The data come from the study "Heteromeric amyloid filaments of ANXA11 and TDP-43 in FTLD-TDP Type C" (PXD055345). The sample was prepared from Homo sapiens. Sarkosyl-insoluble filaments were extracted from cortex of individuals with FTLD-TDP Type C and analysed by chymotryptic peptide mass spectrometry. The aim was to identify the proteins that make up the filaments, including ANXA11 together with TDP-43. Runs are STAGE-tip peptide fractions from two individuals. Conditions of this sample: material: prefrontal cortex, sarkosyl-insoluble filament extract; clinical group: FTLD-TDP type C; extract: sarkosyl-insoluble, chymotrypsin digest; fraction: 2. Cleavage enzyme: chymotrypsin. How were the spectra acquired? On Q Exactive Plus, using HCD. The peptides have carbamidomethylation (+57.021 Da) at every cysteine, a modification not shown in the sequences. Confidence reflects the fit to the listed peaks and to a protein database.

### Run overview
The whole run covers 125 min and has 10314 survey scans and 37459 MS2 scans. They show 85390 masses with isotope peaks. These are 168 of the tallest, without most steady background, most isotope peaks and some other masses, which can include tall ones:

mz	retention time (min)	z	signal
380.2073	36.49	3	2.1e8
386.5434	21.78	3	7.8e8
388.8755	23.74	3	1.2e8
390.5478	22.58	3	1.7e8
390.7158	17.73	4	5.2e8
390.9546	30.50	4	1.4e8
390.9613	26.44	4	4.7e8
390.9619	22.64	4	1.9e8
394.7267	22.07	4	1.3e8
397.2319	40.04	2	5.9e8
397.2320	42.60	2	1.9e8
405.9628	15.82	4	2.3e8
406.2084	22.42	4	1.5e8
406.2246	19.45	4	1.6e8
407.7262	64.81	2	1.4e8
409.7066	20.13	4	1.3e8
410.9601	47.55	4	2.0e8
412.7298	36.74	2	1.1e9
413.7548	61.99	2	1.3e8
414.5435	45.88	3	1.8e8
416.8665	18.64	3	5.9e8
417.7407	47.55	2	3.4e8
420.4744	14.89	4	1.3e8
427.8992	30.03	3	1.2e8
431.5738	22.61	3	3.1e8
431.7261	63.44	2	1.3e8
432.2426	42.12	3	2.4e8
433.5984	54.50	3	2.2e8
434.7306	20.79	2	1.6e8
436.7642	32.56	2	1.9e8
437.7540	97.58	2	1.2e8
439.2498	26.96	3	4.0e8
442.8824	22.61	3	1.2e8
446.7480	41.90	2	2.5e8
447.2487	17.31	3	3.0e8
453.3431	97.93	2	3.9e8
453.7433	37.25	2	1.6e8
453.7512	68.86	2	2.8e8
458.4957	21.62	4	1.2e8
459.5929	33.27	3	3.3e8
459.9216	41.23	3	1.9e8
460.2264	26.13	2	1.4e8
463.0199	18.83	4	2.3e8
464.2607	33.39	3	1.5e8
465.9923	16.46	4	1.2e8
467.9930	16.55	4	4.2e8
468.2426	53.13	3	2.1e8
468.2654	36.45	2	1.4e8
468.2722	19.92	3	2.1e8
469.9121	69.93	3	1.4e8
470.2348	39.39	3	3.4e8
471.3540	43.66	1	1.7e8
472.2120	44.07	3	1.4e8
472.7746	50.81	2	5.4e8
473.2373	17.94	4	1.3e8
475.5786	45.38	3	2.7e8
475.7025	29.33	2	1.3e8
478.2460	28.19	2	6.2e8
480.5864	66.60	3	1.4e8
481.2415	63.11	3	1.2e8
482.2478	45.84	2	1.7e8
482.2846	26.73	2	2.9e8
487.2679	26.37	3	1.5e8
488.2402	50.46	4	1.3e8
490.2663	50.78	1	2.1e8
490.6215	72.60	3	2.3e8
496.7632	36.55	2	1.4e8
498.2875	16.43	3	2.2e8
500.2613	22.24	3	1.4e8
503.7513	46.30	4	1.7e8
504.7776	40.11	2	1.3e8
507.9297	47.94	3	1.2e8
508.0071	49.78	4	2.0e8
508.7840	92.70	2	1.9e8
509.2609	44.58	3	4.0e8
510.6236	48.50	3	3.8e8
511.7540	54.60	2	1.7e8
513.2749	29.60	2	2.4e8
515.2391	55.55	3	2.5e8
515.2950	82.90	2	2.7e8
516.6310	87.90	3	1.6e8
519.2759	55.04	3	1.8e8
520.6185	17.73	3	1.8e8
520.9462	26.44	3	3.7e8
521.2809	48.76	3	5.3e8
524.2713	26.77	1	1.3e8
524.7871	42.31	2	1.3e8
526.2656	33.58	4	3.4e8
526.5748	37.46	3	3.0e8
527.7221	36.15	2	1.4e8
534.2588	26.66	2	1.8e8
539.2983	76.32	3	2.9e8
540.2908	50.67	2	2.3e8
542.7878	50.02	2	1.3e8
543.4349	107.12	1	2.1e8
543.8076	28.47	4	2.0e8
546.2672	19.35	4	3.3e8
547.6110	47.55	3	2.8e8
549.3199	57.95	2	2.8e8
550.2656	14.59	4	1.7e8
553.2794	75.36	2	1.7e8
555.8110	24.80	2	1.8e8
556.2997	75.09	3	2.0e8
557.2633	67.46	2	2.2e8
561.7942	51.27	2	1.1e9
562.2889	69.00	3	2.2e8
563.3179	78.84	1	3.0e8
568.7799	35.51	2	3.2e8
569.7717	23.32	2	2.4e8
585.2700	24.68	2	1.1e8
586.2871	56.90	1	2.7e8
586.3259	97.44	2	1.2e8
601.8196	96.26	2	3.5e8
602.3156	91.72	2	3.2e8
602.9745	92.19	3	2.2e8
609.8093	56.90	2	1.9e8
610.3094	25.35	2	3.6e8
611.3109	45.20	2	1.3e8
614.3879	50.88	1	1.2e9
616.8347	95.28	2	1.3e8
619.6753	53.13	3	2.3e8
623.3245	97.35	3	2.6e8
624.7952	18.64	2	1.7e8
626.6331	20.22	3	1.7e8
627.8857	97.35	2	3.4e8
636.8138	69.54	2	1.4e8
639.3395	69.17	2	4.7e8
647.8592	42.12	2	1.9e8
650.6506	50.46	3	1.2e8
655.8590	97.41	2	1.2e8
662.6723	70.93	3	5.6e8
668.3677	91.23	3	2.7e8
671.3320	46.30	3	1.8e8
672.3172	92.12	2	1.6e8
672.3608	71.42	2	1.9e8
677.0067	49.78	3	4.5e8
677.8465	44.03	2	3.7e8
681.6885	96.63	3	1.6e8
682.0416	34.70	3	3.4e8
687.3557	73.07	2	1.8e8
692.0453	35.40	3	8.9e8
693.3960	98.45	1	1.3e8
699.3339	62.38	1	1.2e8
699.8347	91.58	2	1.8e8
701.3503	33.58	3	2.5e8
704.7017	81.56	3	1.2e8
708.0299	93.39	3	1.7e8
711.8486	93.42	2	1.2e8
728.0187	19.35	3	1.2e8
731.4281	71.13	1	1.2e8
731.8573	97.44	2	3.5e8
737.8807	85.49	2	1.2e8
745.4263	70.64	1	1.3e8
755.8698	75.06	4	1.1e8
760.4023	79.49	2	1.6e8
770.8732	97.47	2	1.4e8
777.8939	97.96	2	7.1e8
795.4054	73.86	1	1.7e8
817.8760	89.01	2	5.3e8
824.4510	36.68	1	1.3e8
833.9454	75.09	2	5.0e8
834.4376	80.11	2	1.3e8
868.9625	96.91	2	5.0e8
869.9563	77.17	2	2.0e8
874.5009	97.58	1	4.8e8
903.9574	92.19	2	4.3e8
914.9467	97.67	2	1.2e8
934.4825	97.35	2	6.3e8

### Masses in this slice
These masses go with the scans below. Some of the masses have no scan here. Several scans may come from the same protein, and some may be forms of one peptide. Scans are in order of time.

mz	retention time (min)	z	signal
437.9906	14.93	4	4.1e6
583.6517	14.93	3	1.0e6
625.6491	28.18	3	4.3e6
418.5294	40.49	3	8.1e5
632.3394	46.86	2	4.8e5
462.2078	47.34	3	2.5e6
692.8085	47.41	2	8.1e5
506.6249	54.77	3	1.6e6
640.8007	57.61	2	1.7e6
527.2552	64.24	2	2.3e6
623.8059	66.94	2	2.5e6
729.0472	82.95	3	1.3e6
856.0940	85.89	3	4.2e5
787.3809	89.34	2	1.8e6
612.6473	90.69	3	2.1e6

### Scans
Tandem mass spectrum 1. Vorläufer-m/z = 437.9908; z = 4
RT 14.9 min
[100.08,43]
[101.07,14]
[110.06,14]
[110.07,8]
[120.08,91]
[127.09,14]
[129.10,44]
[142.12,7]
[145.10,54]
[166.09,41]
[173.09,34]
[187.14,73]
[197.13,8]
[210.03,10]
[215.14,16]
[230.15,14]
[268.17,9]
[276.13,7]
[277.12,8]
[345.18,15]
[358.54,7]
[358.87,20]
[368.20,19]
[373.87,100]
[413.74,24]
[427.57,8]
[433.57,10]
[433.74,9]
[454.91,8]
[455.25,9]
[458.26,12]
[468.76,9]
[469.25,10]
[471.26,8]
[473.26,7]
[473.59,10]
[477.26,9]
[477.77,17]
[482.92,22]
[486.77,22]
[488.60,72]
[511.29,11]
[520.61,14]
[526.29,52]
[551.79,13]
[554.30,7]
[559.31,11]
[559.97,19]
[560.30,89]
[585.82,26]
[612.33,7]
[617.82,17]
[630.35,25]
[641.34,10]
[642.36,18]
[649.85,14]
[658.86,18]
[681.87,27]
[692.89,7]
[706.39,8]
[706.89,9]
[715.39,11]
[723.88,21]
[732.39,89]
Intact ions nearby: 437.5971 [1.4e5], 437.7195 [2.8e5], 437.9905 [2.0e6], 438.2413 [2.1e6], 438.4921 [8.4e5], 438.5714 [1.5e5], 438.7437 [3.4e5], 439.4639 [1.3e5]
Ion assignments:
| m/z | ion |
|---|---|
| 166.09 | y1 |
| 560.30 | y9++ |
| 373.87 | y9+++ |
| 617.82 | y10++ |
| 681.87 | y11++ |
| 454.91 | y11+++ |
| 732.39 | y12++ |
| 488.60 | y12+++ |
| 526.29 | y13+++ |
| 559.97 | y14+++ |
| 173.09 | b2 |
| 630.35 | b6 |
| 276.13 | y2-H2O |
| 277.12 | y2-NH3 |
| 551.79 | y9-NH3++ |
| 723.88 | y12-NH3++ |
| 268.17 | b3-H2O |
| 612.33 | b6-H2O |
| 145.10 | a2 |
| 433.74 | prec-NH3++++ |
| 187.14 | int. TI-CO |
| 197.13 | int. TI-H2O |
| 215.14 | int. TI |
| 230.15 | int. TK |
| 345.18 | int. TKD |
| 458.26 | int. ITKD |
| 101.07 | imm. Q |
| 120.08 | imm. F |
| 455.25 | y11+++ M+1 |
Top hit: ATITKDQRAREGKQF (confidence 99%)
From: Methylcrotonoyl-CoA carboxylase beta chain, mitochondrial (MCCC2, Q9HCC0)

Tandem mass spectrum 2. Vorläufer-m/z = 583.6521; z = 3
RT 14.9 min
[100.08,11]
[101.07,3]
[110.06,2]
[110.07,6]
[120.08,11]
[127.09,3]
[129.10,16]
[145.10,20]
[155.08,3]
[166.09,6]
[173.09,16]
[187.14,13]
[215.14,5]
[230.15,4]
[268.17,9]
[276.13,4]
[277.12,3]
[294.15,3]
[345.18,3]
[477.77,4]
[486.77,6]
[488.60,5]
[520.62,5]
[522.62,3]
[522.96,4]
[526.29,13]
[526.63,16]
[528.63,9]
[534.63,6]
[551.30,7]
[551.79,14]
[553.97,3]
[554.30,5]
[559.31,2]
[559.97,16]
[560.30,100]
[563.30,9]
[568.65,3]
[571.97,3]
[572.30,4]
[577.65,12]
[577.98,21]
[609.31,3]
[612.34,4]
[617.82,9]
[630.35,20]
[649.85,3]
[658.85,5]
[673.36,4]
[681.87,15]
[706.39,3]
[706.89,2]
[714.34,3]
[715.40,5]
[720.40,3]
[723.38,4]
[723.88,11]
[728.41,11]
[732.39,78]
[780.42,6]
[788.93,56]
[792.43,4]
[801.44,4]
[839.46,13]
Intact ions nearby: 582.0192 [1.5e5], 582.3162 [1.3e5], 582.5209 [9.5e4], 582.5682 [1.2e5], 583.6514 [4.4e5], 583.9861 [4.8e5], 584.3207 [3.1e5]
The same neutral mass as scan 1, in a different charge state and at about the same time. The peaks in common include that scan's y1, y9++, y10++, y11++, y12++, y12+++, y13+++ and y14+++.
Ion assignments:
| m/z | ion |
|---|---|
| 166.09 | y1 |
| 294.15 | y2 |
| 560.30 | y9++ |
| 617.82 | y10++ |
| 681.87 | y11++ |
| 732.39 | y12++ |
| 488.60 | y12+++ |
| 788.93 | y13++ |
| 526.29 | y13+++ |
| 839.46 | y14++ |
| 559.97 | y14+++ |
| 173.09 | b2 |
| 630.35 | b6 |
| 728.41 | b13++ |
| 792.43 | b14++ |
| 276.13 | y2-H2O |
| 277.12 | y2-NH3 |
| 551.30 | y9-H2O++ |
| 551.79 | y9-NH3++ |
| 609.31 | y10-NH3++ |
| 723.38 | y12-H2O++ |
| 723.88 | y12-NH3++ |
| 780.42 | y13-NH3++ |
| 155.08 | b2-H2O |
| 268.17 | b3-H2O |
| 612.34 | b6-H2O |
| 145.10 | a2 |
| 577.65 | prec-H2O+++ |
| 577.98 | prec-NH3+++ |
| 187.14 | int. TI-CO |
| 215.14 | int. TI |
| 230.15 | int. TK |
| 345.18 | int. TKD |
| 101.07 | imm. Q |
| 120.08 | imm. F |
| 526.63 | y13+++ M+1 |
Top hit: ATITKDQRAREGKQF (confidence 99%)
From: Methylcrotonoyl-CoA carboxylase beta chain, mitochondrial (MCCC2, Q9HCC0)

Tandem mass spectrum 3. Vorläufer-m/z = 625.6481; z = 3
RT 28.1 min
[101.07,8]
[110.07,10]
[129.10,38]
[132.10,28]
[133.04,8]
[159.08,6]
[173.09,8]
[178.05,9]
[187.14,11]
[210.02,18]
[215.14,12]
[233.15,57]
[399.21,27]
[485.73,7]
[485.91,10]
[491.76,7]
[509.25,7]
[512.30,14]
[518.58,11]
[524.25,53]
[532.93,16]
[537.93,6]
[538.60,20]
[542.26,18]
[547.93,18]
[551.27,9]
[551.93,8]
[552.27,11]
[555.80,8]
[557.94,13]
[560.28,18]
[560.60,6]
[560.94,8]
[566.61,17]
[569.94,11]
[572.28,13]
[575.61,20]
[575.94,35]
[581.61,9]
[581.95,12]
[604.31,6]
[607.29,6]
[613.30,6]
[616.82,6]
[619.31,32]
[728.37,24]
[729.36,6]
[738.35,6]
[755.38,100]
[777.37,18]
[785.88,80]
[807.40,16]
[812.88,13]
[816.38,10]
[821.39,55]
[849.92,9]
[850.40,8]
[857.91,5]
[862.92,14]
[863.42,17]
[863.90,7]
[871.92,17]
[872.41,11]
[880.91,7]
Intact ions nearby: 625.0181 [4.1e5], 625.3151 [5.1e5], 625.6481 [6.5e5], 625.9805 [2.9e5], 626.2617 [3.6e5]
Ion assignments:
| m/z | ion |
|---|---|
| 132.10 | y1 |
| 233.15 | y2 |
| 560.28 | y10++ |
| 399.21 | b3 |
| 512.30 | b4 |
| 755.38 | b6 |
| 491.76 | b8++ |
| 555.80 | b9++ |
| 728.37 | b12++ |
| 785.88 | b13++ |
| 821.39 | b14++ |
| 871.92 | b15++ |
| 215.14 | y2-H2O |
| 551.27 | y10-H2O++ |
| 729.36 | y13-H2O++ |
| 738.35 | b6-NH3 |
| 777.37 | b13-NH3++ |
| 812.88 | b14-NH3++ |
| 862.92 | b15-H2O++ |
| 619.31 | prec-H2O+++ |
| 173.09 | int. AT |
| 101.07 | imm. Q |
| 133.04 | imm. C(cam) |
| 863.42 | b15-H2O++ M+1 |
Top hit: RNQIQDARKACNDATL at M+1 (confidence 99%)
From: Guanine nucleotide-binding protein subunit beta-4 (GNB4, Q9HAV0)

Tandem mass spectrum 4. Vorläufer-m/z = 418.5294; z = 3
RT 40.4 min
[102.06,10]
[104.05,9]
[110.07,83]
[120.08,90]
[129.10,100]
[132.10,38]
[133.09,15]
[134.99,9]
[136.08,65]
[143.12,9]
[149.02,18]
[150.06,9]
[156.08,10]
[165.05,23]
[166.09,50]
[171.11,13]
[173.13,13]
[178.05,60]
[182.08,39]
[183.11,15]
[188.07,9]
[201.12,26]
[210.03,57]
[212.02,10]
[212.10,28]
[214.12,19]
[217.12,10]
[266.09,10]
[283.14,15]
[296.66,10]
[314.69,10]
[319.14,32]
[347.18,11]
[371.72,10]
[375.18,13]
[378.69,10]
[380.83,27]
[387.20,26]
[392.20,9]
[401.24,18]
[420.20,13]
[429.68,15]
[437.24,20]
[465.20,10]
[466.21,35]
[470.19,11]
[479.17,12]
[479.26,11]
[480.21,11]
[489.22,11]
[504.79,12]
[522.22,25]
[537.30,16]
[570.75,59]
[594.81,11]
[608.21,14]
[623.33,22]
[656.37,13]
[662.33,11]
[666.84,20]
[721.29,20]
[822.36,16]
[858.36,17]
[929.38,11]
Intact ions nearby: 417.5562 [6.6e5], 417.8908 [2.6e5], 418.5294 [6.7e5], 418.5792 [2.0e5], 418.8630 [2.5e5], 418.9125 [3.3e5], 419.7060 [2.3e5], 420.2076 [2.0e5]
Ion assignments:
| m/z | ion |
|---|---|
| 182.08 | y1 |
| 319.14 | y2 |
| 479.17 | y3 |
| 608.21 | y4 |
| 721.29 | y5 |
| 858.36 | y6 |
| 429.68 | y6++ |
| 929.38 | y7 |
| 465.20 | y7++ |
| 522.22 | y8++ |
| 570.75 | y9++ |
| 380.83 | y9+++ |
| 283.14 | int. PNA |
| 420.20 | int. PNAH |
| 662.33 | int. PNAHLE |
| 102.06 | imm. E |
| 110.07 | imm. H |
| 136.08 | imm. Y |
Top hit: LPNAHLECHY (confidence 99%)
From: Tax1-binding protein 1 (TAX1BP1, Q86VP1)

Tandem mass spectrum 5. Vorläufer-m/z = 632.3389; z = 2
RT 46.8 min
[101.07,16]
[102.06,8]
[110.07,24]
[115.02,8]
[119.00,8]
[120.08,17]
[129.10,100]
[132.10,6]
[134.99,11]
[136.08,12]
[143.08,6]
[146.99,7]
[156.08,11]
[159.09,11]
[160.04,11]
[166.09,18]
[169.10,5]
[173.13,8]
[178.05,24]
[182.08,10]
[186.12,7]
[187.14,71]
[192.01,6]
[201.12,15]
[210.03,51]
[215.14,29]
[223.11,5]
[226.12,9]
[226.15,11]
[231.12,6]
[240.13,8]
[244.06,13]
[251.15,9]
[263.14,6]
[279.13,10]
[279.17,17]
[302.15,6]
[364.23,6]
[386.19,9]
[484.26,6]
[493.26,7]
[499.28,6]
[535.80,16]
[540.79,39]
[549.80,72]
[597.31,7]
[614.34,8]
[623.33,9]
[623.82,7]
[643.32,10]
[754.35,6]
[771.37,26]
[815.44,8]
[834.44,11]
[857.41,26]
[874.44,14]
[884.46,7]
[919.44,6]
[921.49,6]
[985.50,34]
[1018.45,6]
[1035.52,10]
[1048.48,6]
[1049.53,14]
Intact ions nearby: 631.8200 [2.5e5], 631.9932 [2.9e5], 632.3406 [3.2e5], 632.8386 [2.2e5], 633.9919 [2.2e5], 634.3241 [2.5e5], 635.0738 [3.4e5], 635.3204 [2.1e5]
Ion assignments:
| m/z | ion |
|---|---|
| 166.09 | y1 |
| 279.17 | y2 |
| 921.49 | y7 |
| 1049.53 | y8 |
| 215.14 | b2 |
| 857.41 | b7 |
| 985.50 | b8 |
| 493.26 | b8++ |
| 549.80 | b9++ |
| 484.26 | b8-H2O++ |
| 540.79 | b9-H2O++ |
| 187.14 | a2 |
| 623.33 | prec-H2O++ |
| 623.82 | prec-NH3++ |
| 101.07 | imm. Q |
| 102.06 | imm. E |
| 120.08 | imm. F |
Top hit: TLQDRNEKLF (confidence 99%)
From: NADP-dependent malic enzyme, mitochondrial (ME3, Q16798)

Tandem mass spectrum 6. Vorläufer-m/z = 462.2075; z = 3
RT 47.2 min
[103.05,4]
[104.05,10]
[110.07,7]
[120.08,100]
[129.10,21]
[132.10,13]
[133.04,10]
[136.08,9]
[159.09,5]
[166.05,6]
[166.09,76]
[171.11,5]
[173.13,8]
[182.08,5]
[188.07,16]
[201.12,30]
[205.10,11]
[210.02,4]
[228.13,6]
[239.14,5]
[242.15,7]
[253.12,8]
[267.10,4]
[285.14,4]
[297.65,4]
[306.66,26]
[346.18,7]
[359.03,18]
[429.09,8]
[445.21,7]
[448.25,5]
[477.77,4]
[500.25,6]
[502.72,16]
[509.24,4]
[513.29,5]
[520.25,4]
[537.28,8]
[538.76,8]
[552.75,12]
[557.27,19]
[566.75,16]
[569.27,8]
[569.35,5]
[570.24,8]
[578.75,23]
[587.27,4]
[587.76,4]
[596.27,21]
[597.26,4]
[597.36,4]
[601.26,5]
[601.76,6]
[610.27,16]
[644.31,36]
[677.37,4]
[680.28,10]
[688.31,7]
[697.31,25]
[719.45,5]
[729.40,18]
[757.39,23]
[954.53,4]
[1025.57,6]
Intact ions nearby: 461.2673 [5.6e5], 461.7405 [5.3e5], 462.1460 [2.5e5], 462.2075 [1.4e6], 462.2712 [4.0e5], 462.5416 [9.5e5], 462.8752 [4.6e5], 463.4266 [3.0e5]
Ion assignments:
| m/z | ion |
|---|---|
| 166.09 | y1 |
| 253.12 | y2 |
| 537.28 | y4 |
| 697.31 | y5 |
| 578.75 | y9++ |
| 500.25 | b4 |
| 557.27 | b5 |
| 688.31 | b6 |
| 502.72 | b8++ |
| 566.75 | b9++ |
| 610.27 | b10++ |
| 520.25 | y4-NH3 |
| 680.28 | y5-NH3 |
| 570.24 | y9-NH3++ |
| 601.26 | b10-H2O++ |
| 601.76 | b10-NH3++ |
| 201.12 | a2 |
| 104.05 | imm. M |
| 120.08 | imm. F |
| 133.04 | imm. C(cam) |
Top hit: DIRDGMCRQSF (confidence 99%)
From: Guanine nucleotide-binding protein subunit beta-4 (GNB4, Q9HAV0)

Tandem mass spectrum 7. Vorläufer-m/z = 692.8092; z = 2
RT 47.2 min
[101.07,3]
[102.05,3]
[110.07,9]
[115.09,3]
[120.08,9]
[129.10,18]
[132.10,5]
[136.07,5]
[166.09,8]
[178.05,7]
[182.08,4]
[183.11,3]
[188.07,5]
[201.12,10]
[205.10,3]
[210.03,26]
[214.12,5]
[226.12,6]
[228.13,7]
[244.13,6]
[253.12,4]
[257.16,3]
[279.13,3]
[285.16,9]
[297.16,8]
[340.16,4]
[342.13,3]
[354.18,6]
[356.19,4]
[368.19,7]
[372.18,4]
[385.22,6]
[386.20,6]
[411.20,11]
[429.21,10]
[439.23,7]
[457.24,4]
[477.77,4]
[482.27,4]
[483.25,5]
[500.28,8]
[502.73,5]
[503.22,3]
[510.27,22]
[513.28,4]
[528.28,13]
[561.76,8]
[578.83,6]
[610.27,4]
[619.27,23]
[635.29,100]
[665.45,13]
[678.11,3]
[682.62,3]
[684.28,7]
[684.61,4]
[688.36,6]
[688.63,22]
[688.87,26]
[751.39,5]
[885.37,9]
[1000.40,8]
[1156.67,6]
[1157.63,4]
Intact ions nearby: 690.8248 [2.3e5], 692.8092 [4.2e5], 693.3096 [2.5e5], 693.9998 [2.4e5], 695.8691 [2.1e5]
Same neutral mass as scan 6, in a different charge state and at about the same time. Shared peaks include scan 6's b8++, b10++, y1 and y2.
Ion assignments:
| m/z | ion |
|---|---|
| 166.09 | y1 |
| 253.12 | y2 |
| 885.37 | y7 |
| 1000.40 | y8 |
| 635.29 | y10++ |
| 385.22 | b3 |
| 279.13 | b5++ |
| 502.73 | b8++ |
| 610.27 | b10++ |
| 340.16 | y5-H2O++ |
| 368.19 | b3-NH3 |
| 201.12 | a2 |
| 684.28 | prec-NH3++ |
| 101.07 | imm. Q |
| 120.08 | imm. F |
Top hit: DIRDGMCRQSF (confidence 99%)
From: Guanine nucleotide-binding protein subunit beta-4 (GNB4, Q9HAV0)

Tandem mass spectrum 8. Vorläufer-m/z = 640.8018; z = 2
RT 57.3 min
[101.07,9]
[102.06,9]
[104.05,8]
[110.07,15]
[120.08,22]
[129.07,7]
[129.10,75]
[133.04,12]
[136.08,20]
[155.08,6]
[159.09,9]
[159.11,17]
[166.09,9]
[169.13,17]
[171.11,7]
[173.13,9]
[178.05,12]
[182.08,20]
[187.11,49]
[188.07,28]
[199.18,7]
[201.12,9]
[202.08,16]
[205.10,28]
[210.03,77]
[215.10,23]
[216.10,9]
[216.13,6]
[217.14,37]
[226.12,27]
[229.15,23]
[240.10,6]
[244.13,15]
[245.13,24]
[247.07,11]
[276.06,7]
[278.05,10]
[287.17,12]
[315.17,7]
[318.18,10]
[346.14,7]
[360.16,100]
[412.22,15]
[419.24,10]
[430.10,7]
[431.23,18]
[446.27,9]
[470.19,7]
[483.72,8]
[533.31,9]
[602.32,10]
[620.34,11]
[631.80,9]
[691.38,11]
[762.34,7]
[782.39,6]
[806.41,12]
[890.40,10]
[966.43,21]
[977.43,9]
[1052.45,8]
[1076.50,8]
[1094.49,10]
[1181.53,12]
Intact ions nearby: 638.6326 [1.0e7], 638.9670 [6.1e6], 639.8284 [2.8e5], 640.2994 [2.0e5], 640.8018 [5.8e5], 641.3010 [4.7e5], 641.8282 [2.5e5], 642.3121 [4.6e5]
Ion assignments:
| m/z | ion |
|---|---|
| 205.10 | y1 |
| 318.18 | y2 |
| 446.27 | y3 |
| 533.31 | y4 |
| 620.34 | y5 |
| 691.38 | y6 |
| 806.41 | y7 |
| 966.43 | y8 |
| 483.72 | y8++ |
| 1094.49 | y10 |
| 1181.53 | y11 |
| 187.11 | b2 |
| 244.13 | b3 |
| 315.17 | b4 |
| 1076.50 | b11 |
| 226.12 | b3-H2O |
| 159.11 | a2 |
| 216.13 | a3 |
| 287.17 | a4 |
| 631.80 | prec-H2O++ |
| 216.10 | int. SGA |
| 133.04 | imm. C(cam) |
| 159.09 | imm. W |
Top hit: VSGACDASSKLW (confidence 99%)
From: Guanine nucleotide-binding protein subunit beta-4 (GNB4, Q9HAV0)

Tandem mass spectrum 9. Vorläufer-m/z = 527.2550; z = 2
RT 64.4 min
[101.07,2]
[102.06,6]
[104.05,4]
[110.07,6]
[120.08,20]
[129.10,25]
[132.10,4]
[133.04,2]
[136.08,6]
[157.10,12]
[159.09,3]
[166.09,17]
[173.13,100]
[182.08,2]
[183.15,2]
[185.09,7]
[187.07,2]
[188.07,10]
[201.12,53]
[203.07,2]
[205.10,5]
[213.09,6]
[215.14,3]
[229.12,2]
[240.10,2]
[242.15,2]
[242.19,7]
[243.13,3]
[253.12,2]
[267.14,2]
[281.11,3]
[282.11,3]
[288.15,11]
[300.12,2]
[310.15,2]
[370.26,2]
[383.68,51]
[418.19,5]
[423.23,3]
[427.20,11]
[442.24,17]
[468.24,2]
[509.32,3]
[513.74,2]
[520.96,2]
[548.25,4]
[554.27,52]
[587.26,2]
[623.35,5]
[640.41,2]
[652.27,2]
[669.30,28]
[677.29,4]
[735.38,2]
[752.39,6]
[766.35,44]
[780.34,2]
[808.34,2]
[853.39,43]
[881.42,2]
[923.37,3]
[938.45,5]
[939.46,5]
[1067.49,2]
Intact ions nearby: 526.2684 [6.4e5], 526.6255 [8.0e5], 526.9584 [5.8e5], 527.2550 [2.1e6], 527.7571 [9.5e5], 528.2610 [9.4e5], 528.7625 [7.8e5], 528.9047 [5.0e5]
Ion assignments:
| m/z | ion |
|---|---|
| 166.09 | y1 |
| 267.14 | y2 |
| 423.23 | y3 |
| 554.27 | y4 |
| 669.30 | y5 |
| 766.35 | y6 |
| 383.68 | y6++ |
| 853.39 | y7 |
| 427.20 | y7++ |
| 201.12 | b2 |
| 288.15 | b3 |
| 652.27 | y5-NH3 |
| 418.19 | y7-H2O++ |
| 173.13 | a2 |
| 157.10 | int. SP-CO |
| 185.09 | int. SP |
| 213.09 | int. PD |
| 282.11 | int. SPD-H2O |
| 300.12 | int. SPD |
| 104.05 | imm. M |
| 120.08 | imm. F |
Top hit: SLSPDMRTF (confidence 99%)
From: Guanine nucleotide-binding protein subunit beta-4 (GNB4, Q9HAV0)
Looks chimeric with: RKLLEGEETRLSF (3+, m/z 526.63): y2 253.12, y5 623.35, b5 640.41, y6 752.39, y9 1067.49

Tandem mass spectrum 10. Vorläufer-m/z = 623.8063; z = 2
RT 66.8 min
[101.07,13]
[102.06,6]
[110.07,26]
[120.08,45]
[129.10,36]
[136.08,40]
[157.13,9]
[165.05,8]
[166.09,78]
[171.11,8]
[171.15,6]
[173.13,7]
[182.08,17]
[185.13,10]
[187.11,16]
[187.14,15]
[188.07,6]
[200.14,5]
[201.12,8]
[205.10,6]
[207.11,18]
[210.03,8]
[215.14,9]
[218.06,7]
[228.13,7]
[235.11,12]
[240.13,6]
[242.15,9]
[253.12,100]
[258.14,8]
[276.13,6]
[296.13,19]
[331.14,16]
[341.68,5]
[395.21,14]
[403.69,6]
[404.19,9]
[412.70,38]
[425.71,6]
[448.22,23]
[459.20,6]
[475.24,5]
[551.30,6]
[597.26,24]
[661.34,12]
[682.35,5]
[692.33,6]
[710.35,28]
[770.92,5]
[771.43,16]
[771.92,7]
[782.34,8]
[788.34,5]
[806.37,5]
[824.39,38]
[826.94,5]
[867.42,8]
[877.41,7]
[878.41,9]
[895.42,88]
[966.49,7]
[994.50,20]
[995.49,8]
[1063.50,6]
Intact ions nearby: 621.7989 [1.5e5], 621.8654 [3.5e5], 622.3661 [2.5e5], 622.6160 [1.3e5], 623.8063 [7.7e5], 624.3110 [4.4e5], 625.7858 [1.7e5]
Ion assignments:
| m/z | ion |
|---|---|
| 166.09 | y1 |
| 253.12 | y2 |
| 296.13 | b3 |
| 395.21 | b4 |
| 597.26 | b6 |
| 710.35 | b7 |
| 824.39 | b8 |
| 412.70 | b8++ |
| 895.42 | b9 |
| 448.22 | b9++ |
| 994.50 | b10 |
| 235.11 | y2-H2O |
| 692.33 | b7-H2O |
| 403.69 | b8-H2O++ |
| 404.19 | b8-NH3++ |
| 682.35 | a7 |
| 171.11 | int. AV |
| 187.11 | int. VS |
| 200.14 | int. IN-CO |
| 228.13 | int. IN |
| 240.13 | int. AVS-H2O |
| 258.14 | int. AVS |
| 110.07 | imm. H |
| 120.08 | imm. F |
Top hit: TGHVSDINAVSF (confidence 99%)
From: Guanine nucleotide-binding protein subunit beta-4 (GNB4, Q9HAV0)

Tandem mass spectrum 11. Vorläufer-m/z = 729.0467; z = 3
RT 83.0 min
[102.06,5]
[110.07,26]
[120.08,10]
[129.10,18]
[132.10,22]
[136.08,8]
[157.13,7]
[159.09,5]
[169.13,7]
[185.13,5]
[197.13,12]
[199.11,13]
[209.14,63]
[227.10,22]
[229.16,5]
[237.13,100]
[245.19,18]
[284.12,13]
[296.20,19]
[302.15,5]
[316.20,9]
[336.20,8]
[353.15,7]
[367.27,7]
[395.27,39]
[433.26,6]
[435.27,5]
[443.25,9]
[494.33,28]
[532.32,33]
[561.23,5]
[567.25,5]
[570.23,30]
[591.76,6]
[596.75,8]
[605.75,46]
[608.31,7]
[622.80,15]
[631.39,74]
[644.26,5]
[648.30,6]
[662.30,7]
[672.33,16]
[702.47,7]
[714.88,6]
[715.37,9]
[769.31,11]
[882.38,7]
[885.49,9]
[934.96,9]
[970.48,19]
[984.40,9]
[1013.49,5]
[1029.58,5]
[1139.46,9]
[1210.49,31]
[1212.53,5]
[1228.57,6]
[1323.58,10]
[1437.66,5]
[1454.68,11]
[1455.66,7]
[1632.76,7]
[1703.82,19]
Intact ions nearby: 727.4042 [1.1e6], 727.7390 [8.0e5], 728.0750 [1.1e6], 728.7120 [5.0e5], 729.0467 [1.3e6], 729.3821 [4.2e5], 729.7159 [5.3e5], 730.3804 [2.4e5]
Ion assignments:
| m/z | ion |
|---|---|
| 132.10 | y1 |
| 245.19 | y2 |
| 1013.49 | y9 |
| 1228.57 | y12 |
| 1454.68 | y14 |
| 237.13 | b2 |
| 433.26 | b4 |
| 532.32 | b5 |
| 631.39 | b6 |
| 316.20 | b6++ |
| 934.96 | b18++ |
| 970.48 | b19++ |
| 209.14 | a2 |
| 157.13 | int. AI-CO |
| 169.13 | int. VP-CO |
| 185.13 | int. AI |
| 197.13 | int. VP |
| 199.11 | int. PE-CO |
| 227.10 | int. PE |
| 284.12 | int. PEG |
| 296.20 | int. VPV |
| 395.27 | int. VPVV |
| 494.33 | int. PVVVV |
| 102.06 | imm. E |
| 110.07 | imm. H |
Top hit: HVPVVVVPEGSASDTHEQAIL at M+1 (confidence 99%)
From: Dolichyl-diphosphooligosaccharide--protein glycosyltransferase subunit 2 (RPN2, P04844)

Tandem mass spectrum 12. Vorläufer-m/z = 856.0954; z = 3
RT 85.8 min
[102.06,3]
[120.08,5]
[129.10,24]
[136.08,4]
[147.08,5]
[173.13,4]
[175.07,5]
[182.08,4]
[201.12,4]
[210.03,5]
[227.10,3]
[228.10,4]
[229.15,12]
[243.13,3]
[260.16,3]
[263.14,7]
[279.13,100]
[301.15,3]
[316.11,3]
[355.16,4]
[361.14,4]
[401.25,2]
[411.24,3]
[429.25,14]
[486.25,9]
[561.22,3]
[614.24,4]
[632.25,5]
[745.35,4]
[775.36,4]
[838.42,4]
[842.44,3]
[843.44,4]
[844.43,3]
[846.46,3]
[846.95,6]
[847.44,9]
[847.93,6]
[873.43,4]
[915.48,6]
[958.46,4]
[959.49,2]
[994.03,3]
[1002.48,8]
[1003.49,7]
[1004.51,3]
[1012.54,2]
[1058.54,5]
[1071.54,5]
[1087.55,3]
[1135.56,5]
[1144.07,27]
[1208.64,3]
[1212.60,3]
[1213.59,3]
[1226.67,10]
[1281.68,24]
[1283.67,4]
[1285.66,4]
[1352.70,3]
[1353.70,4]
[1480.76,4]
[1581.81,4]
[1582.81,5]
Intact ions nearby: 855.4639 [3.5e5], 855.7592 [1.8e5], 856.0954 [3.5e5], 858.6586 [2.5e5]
Ion assignments:
| m/z | ion |
|---|---|
| 182.08 | y1 |
| 279.13 | y2 |
| 175.07 | b2 |
| 361.14 | b4 |
| 561.22 | b6 |
| 632.25 | b7 |
| 745.35 | b8 |
| 873.43 | b9 |
| 1002.48 | b10 |
| 1212.60 | b12 |
| 994.03 | b18++ |
| 1058.54 | b19++ |
| 1144.07 | b21++ |
| 838.42 | y14-NH3++ |
| 228.10 | b3-H2O |
| 614.24 | b7-H2O |
| 1135.56 | b21-NH3++ |
| 147.08 | a2 |
| 227.10 | int. EP |
| 316.11 | int. ADE |
| 102.06 | imm. E |
| 120.08 | imm. F |
| 136.08 | imm. Y |
Top hit: SSADEAALKEPIIKKFEEEGNPY at M+1 (confidence 99%)
From: Methylcrotonoyl-CoA carboxylase beta chain, mitochondrial (MCCC2, Q9HCC0)

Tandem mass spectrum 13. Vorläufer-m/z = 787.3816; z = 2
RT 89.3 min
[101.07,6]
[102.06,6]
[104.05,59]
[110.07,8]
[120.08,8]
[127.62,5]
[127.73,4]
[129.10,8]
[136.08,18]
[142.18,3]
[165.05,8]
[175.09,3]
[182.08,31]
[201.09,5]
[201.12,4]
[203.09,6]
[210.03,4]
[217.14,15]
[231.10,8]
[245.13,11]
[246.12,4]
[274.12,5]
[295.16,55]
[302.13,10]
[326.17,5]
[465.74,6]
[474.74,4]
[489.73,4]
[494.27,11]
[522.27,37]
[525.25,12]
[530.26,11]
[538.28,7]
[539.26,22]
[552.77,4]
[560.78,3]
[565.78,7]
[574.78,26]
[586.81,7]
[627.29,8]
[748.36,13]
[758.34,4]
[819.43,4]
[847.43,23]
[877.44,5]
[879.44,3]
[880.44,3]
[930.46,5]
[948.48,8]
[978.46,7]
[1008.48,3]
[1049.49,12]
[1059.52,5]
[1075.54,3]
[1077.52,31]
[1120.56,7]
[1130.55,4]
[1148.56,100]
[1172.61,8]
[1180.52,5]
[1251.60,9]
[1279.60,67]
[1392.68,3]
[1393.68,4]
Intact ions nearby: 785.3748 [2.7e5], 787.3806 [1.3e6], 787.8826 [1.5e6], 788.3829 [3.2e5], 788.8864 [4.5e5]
Ion assignments:
| m/z | ion |
|---|---|
| 182.08 | y1 |
| 295.16 | y2 |
| 522.27 | b5 |
| 748.36 | b7 |
| 847.43 | b8 |
| 948.48 | b9 |
| 474.74 | b9++ |
| 1077.52 | b10 |
| 539.26 | b10++ |
| 1148.56 | b11 |
| 574.78 | b11++ |
| 1279.60 | b12 |
| 1392.68 | b13 |
| 930.46 | b9-H2O |
| 465.74 | b9-H2O++ |
| 1059.52 | b10-H2O |
| 530.26 | b10-H2O++ |
| 1130.55 | b11-H2O |
| 565.78 | b11-H2O++ |
| 129.10 | a2 |
| 494.27 | a5 |
| 819.43 | a8 |
| 1120.56 | a11 |
| 1251.60 | a12 |
| 175.09 | int. AM-CO |
| 201.09 | int. EA |
| 201.12 | int. VT |
| 203.09 | int. AM |
| 217.14 | int. ML-CO |
| 231.10 | int. TE |
| 245.13 | int. ML |
| 302.13 | int. TEA |
| 326.17 | int. PEV |
| 627.29 | int. PEVTEA |
| 102.06 | imm. E |
| 104.05 | imm. M |
| 110.07 | imm. H |
| 136.08 | imm. Y |
| 1393.68 | b13 M+1 |
Top hit: VGDLHPEVTEAMLY (confidence 99%)
From: Polyadenylate-binding protein 1-like 2 (PABPC1L2A, Q5JQF8)

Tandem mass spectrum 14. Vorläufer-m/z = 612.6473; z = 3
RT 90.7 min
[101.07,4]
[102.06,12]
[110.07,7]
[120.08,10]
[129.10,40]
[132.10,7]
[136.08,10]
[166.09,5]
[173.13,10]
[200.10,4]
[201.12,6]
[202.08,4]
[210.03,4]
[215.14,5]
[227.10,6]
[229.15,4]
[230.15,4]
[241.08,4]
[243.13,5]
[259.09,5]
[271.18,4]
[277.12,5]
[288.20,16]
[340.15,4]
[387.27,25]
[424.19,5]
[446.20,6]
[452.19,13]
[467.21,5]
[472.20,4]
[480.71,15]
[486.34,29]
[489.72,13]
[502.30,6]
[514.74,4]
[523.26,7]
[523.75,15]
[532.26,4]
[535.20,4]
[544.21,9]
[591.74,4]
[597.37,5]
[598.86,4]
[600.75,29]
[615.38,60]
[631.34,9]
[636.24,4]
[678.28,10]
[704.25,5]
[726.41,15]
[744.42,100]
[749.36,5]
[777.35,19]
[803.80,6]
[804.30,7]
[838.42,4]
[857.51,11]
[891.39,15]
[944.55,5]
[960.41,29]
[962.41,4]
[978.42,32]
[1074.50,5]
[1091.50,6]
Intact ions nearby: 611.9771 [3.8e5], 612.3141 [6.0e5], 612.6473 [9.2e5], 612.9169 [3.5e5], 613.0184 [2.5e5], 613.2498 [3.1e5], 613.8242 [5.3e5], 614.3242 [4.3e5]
Ion assignments:
| m/z | ion |
|---|---|
| 132.10 | y1 |
| 288.20 | y2 |
| 387.27 | y3 |
| 486.34 | y4 |
| 615.38 | y5 |
| 744.42 | y6 |
| 857.51 | y7 |
| 200.10 | b2 |
| 452.19 | b4 |
| 678.28 | b6 |
| 777.35 | b7 |
| 891.39 | b8 |
| 446.20 | b8++ |
| 978.42 | b9 |
| 489.72 | b9++ |
| 1091.50 | b10 |
| 271.18 | y2-NH3 |
| 597.37 | y5-H2O |
| 726.41 | y6-H2O |
| 960.41 | b9-H2O |
| 480.71 | b9-H2O++ |
| 424.19 | a4 |
| 749.36 | a7 |
| 173.13 | int. SL-CO |
| 201.12 | int. SL |
| 202.08 | int. NS |
| 215.14 | int. LE-CO |
| 227.10 | int. PE |
| 241.08 | int. EE-H2O |
| 243.13 | int. LE |
| 259.09 | int. EE |
| 101.07 | imm. Q |
| 102.06 | imm. E |
| 110.07 | imm. H |
Top hit: AQDHPEVNSLEEVVRL at M+1 (confidence 99%)
From: NADP-dependent malic enzyme, mitochondrial (ME3, Q16798)

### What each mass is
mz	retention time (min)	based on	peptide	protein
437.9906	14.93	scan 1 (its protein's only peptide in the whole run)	ATITKDQRAREGKQF	MCCC2 (rests on one peptide)
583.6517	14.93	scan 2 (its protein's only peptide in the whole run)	ATITKDQRAREGKQF	MCCC2 (rests on one peptide)
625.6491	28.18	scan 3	RNQIQDARKACNDATL at M+1	GNB4
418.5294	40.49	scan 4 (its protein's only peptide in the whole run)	LPNAHLECHY	TAX1BP1 (rests on one peptide)
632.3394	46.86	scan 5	TLQDRNEKLF	ME3
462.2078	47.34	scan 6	DIRDGMCRQSF	GNB4
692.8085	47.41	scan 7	DIRDGMCRQSF	GNB4
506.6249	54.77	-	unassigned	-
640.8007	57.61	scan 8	VSGACDASSKLW	GNB4
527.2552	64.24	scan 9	SLSPDMRTF	GNB4
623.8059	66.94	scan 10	TGHVSDINAVSF	GNB4
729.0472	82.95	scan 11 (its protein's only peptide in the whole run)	HVPVVVVPEGSASDTHEQAIL at M+1	RPN2 (rests on one peptide)
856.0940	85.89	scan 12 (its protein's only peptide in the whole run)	SSADEAALKEPIIKKFEEEGNPY at M+1	MCCC2 (rests on one peptide)
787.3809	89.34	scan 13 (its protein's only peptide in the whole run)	VGDLHPEVTEAMLY	PABPC1L2A (rests on one peptide)
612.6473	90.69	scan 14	AQDHPEVNSLEEVVRL at M+1	ME3

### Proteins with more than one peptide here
- Scans 1, 2 and 12: 2 peptides of Methylcrotonoyl-CoA carboxylase beta chain, mitochondrial (MCCC2, Q9HCC0). These scans cover residues 483-520 of its 563 residues.
- Scans 3, 6, 7, 8, 9 and 10: 5 peptides of Guanine nucleotide-binding protein subunit beta-4 (GNB4, Q9HAV0). These scans cover residues 15-30 and 191-234 of its 340 residues.
- Scans 5 and 14: 2 peptides of NADP-dependent malic enzyme, mitochondrial (ME3, Q16798). These scans cover residues 112-121 and 390-405 of its 604 residues.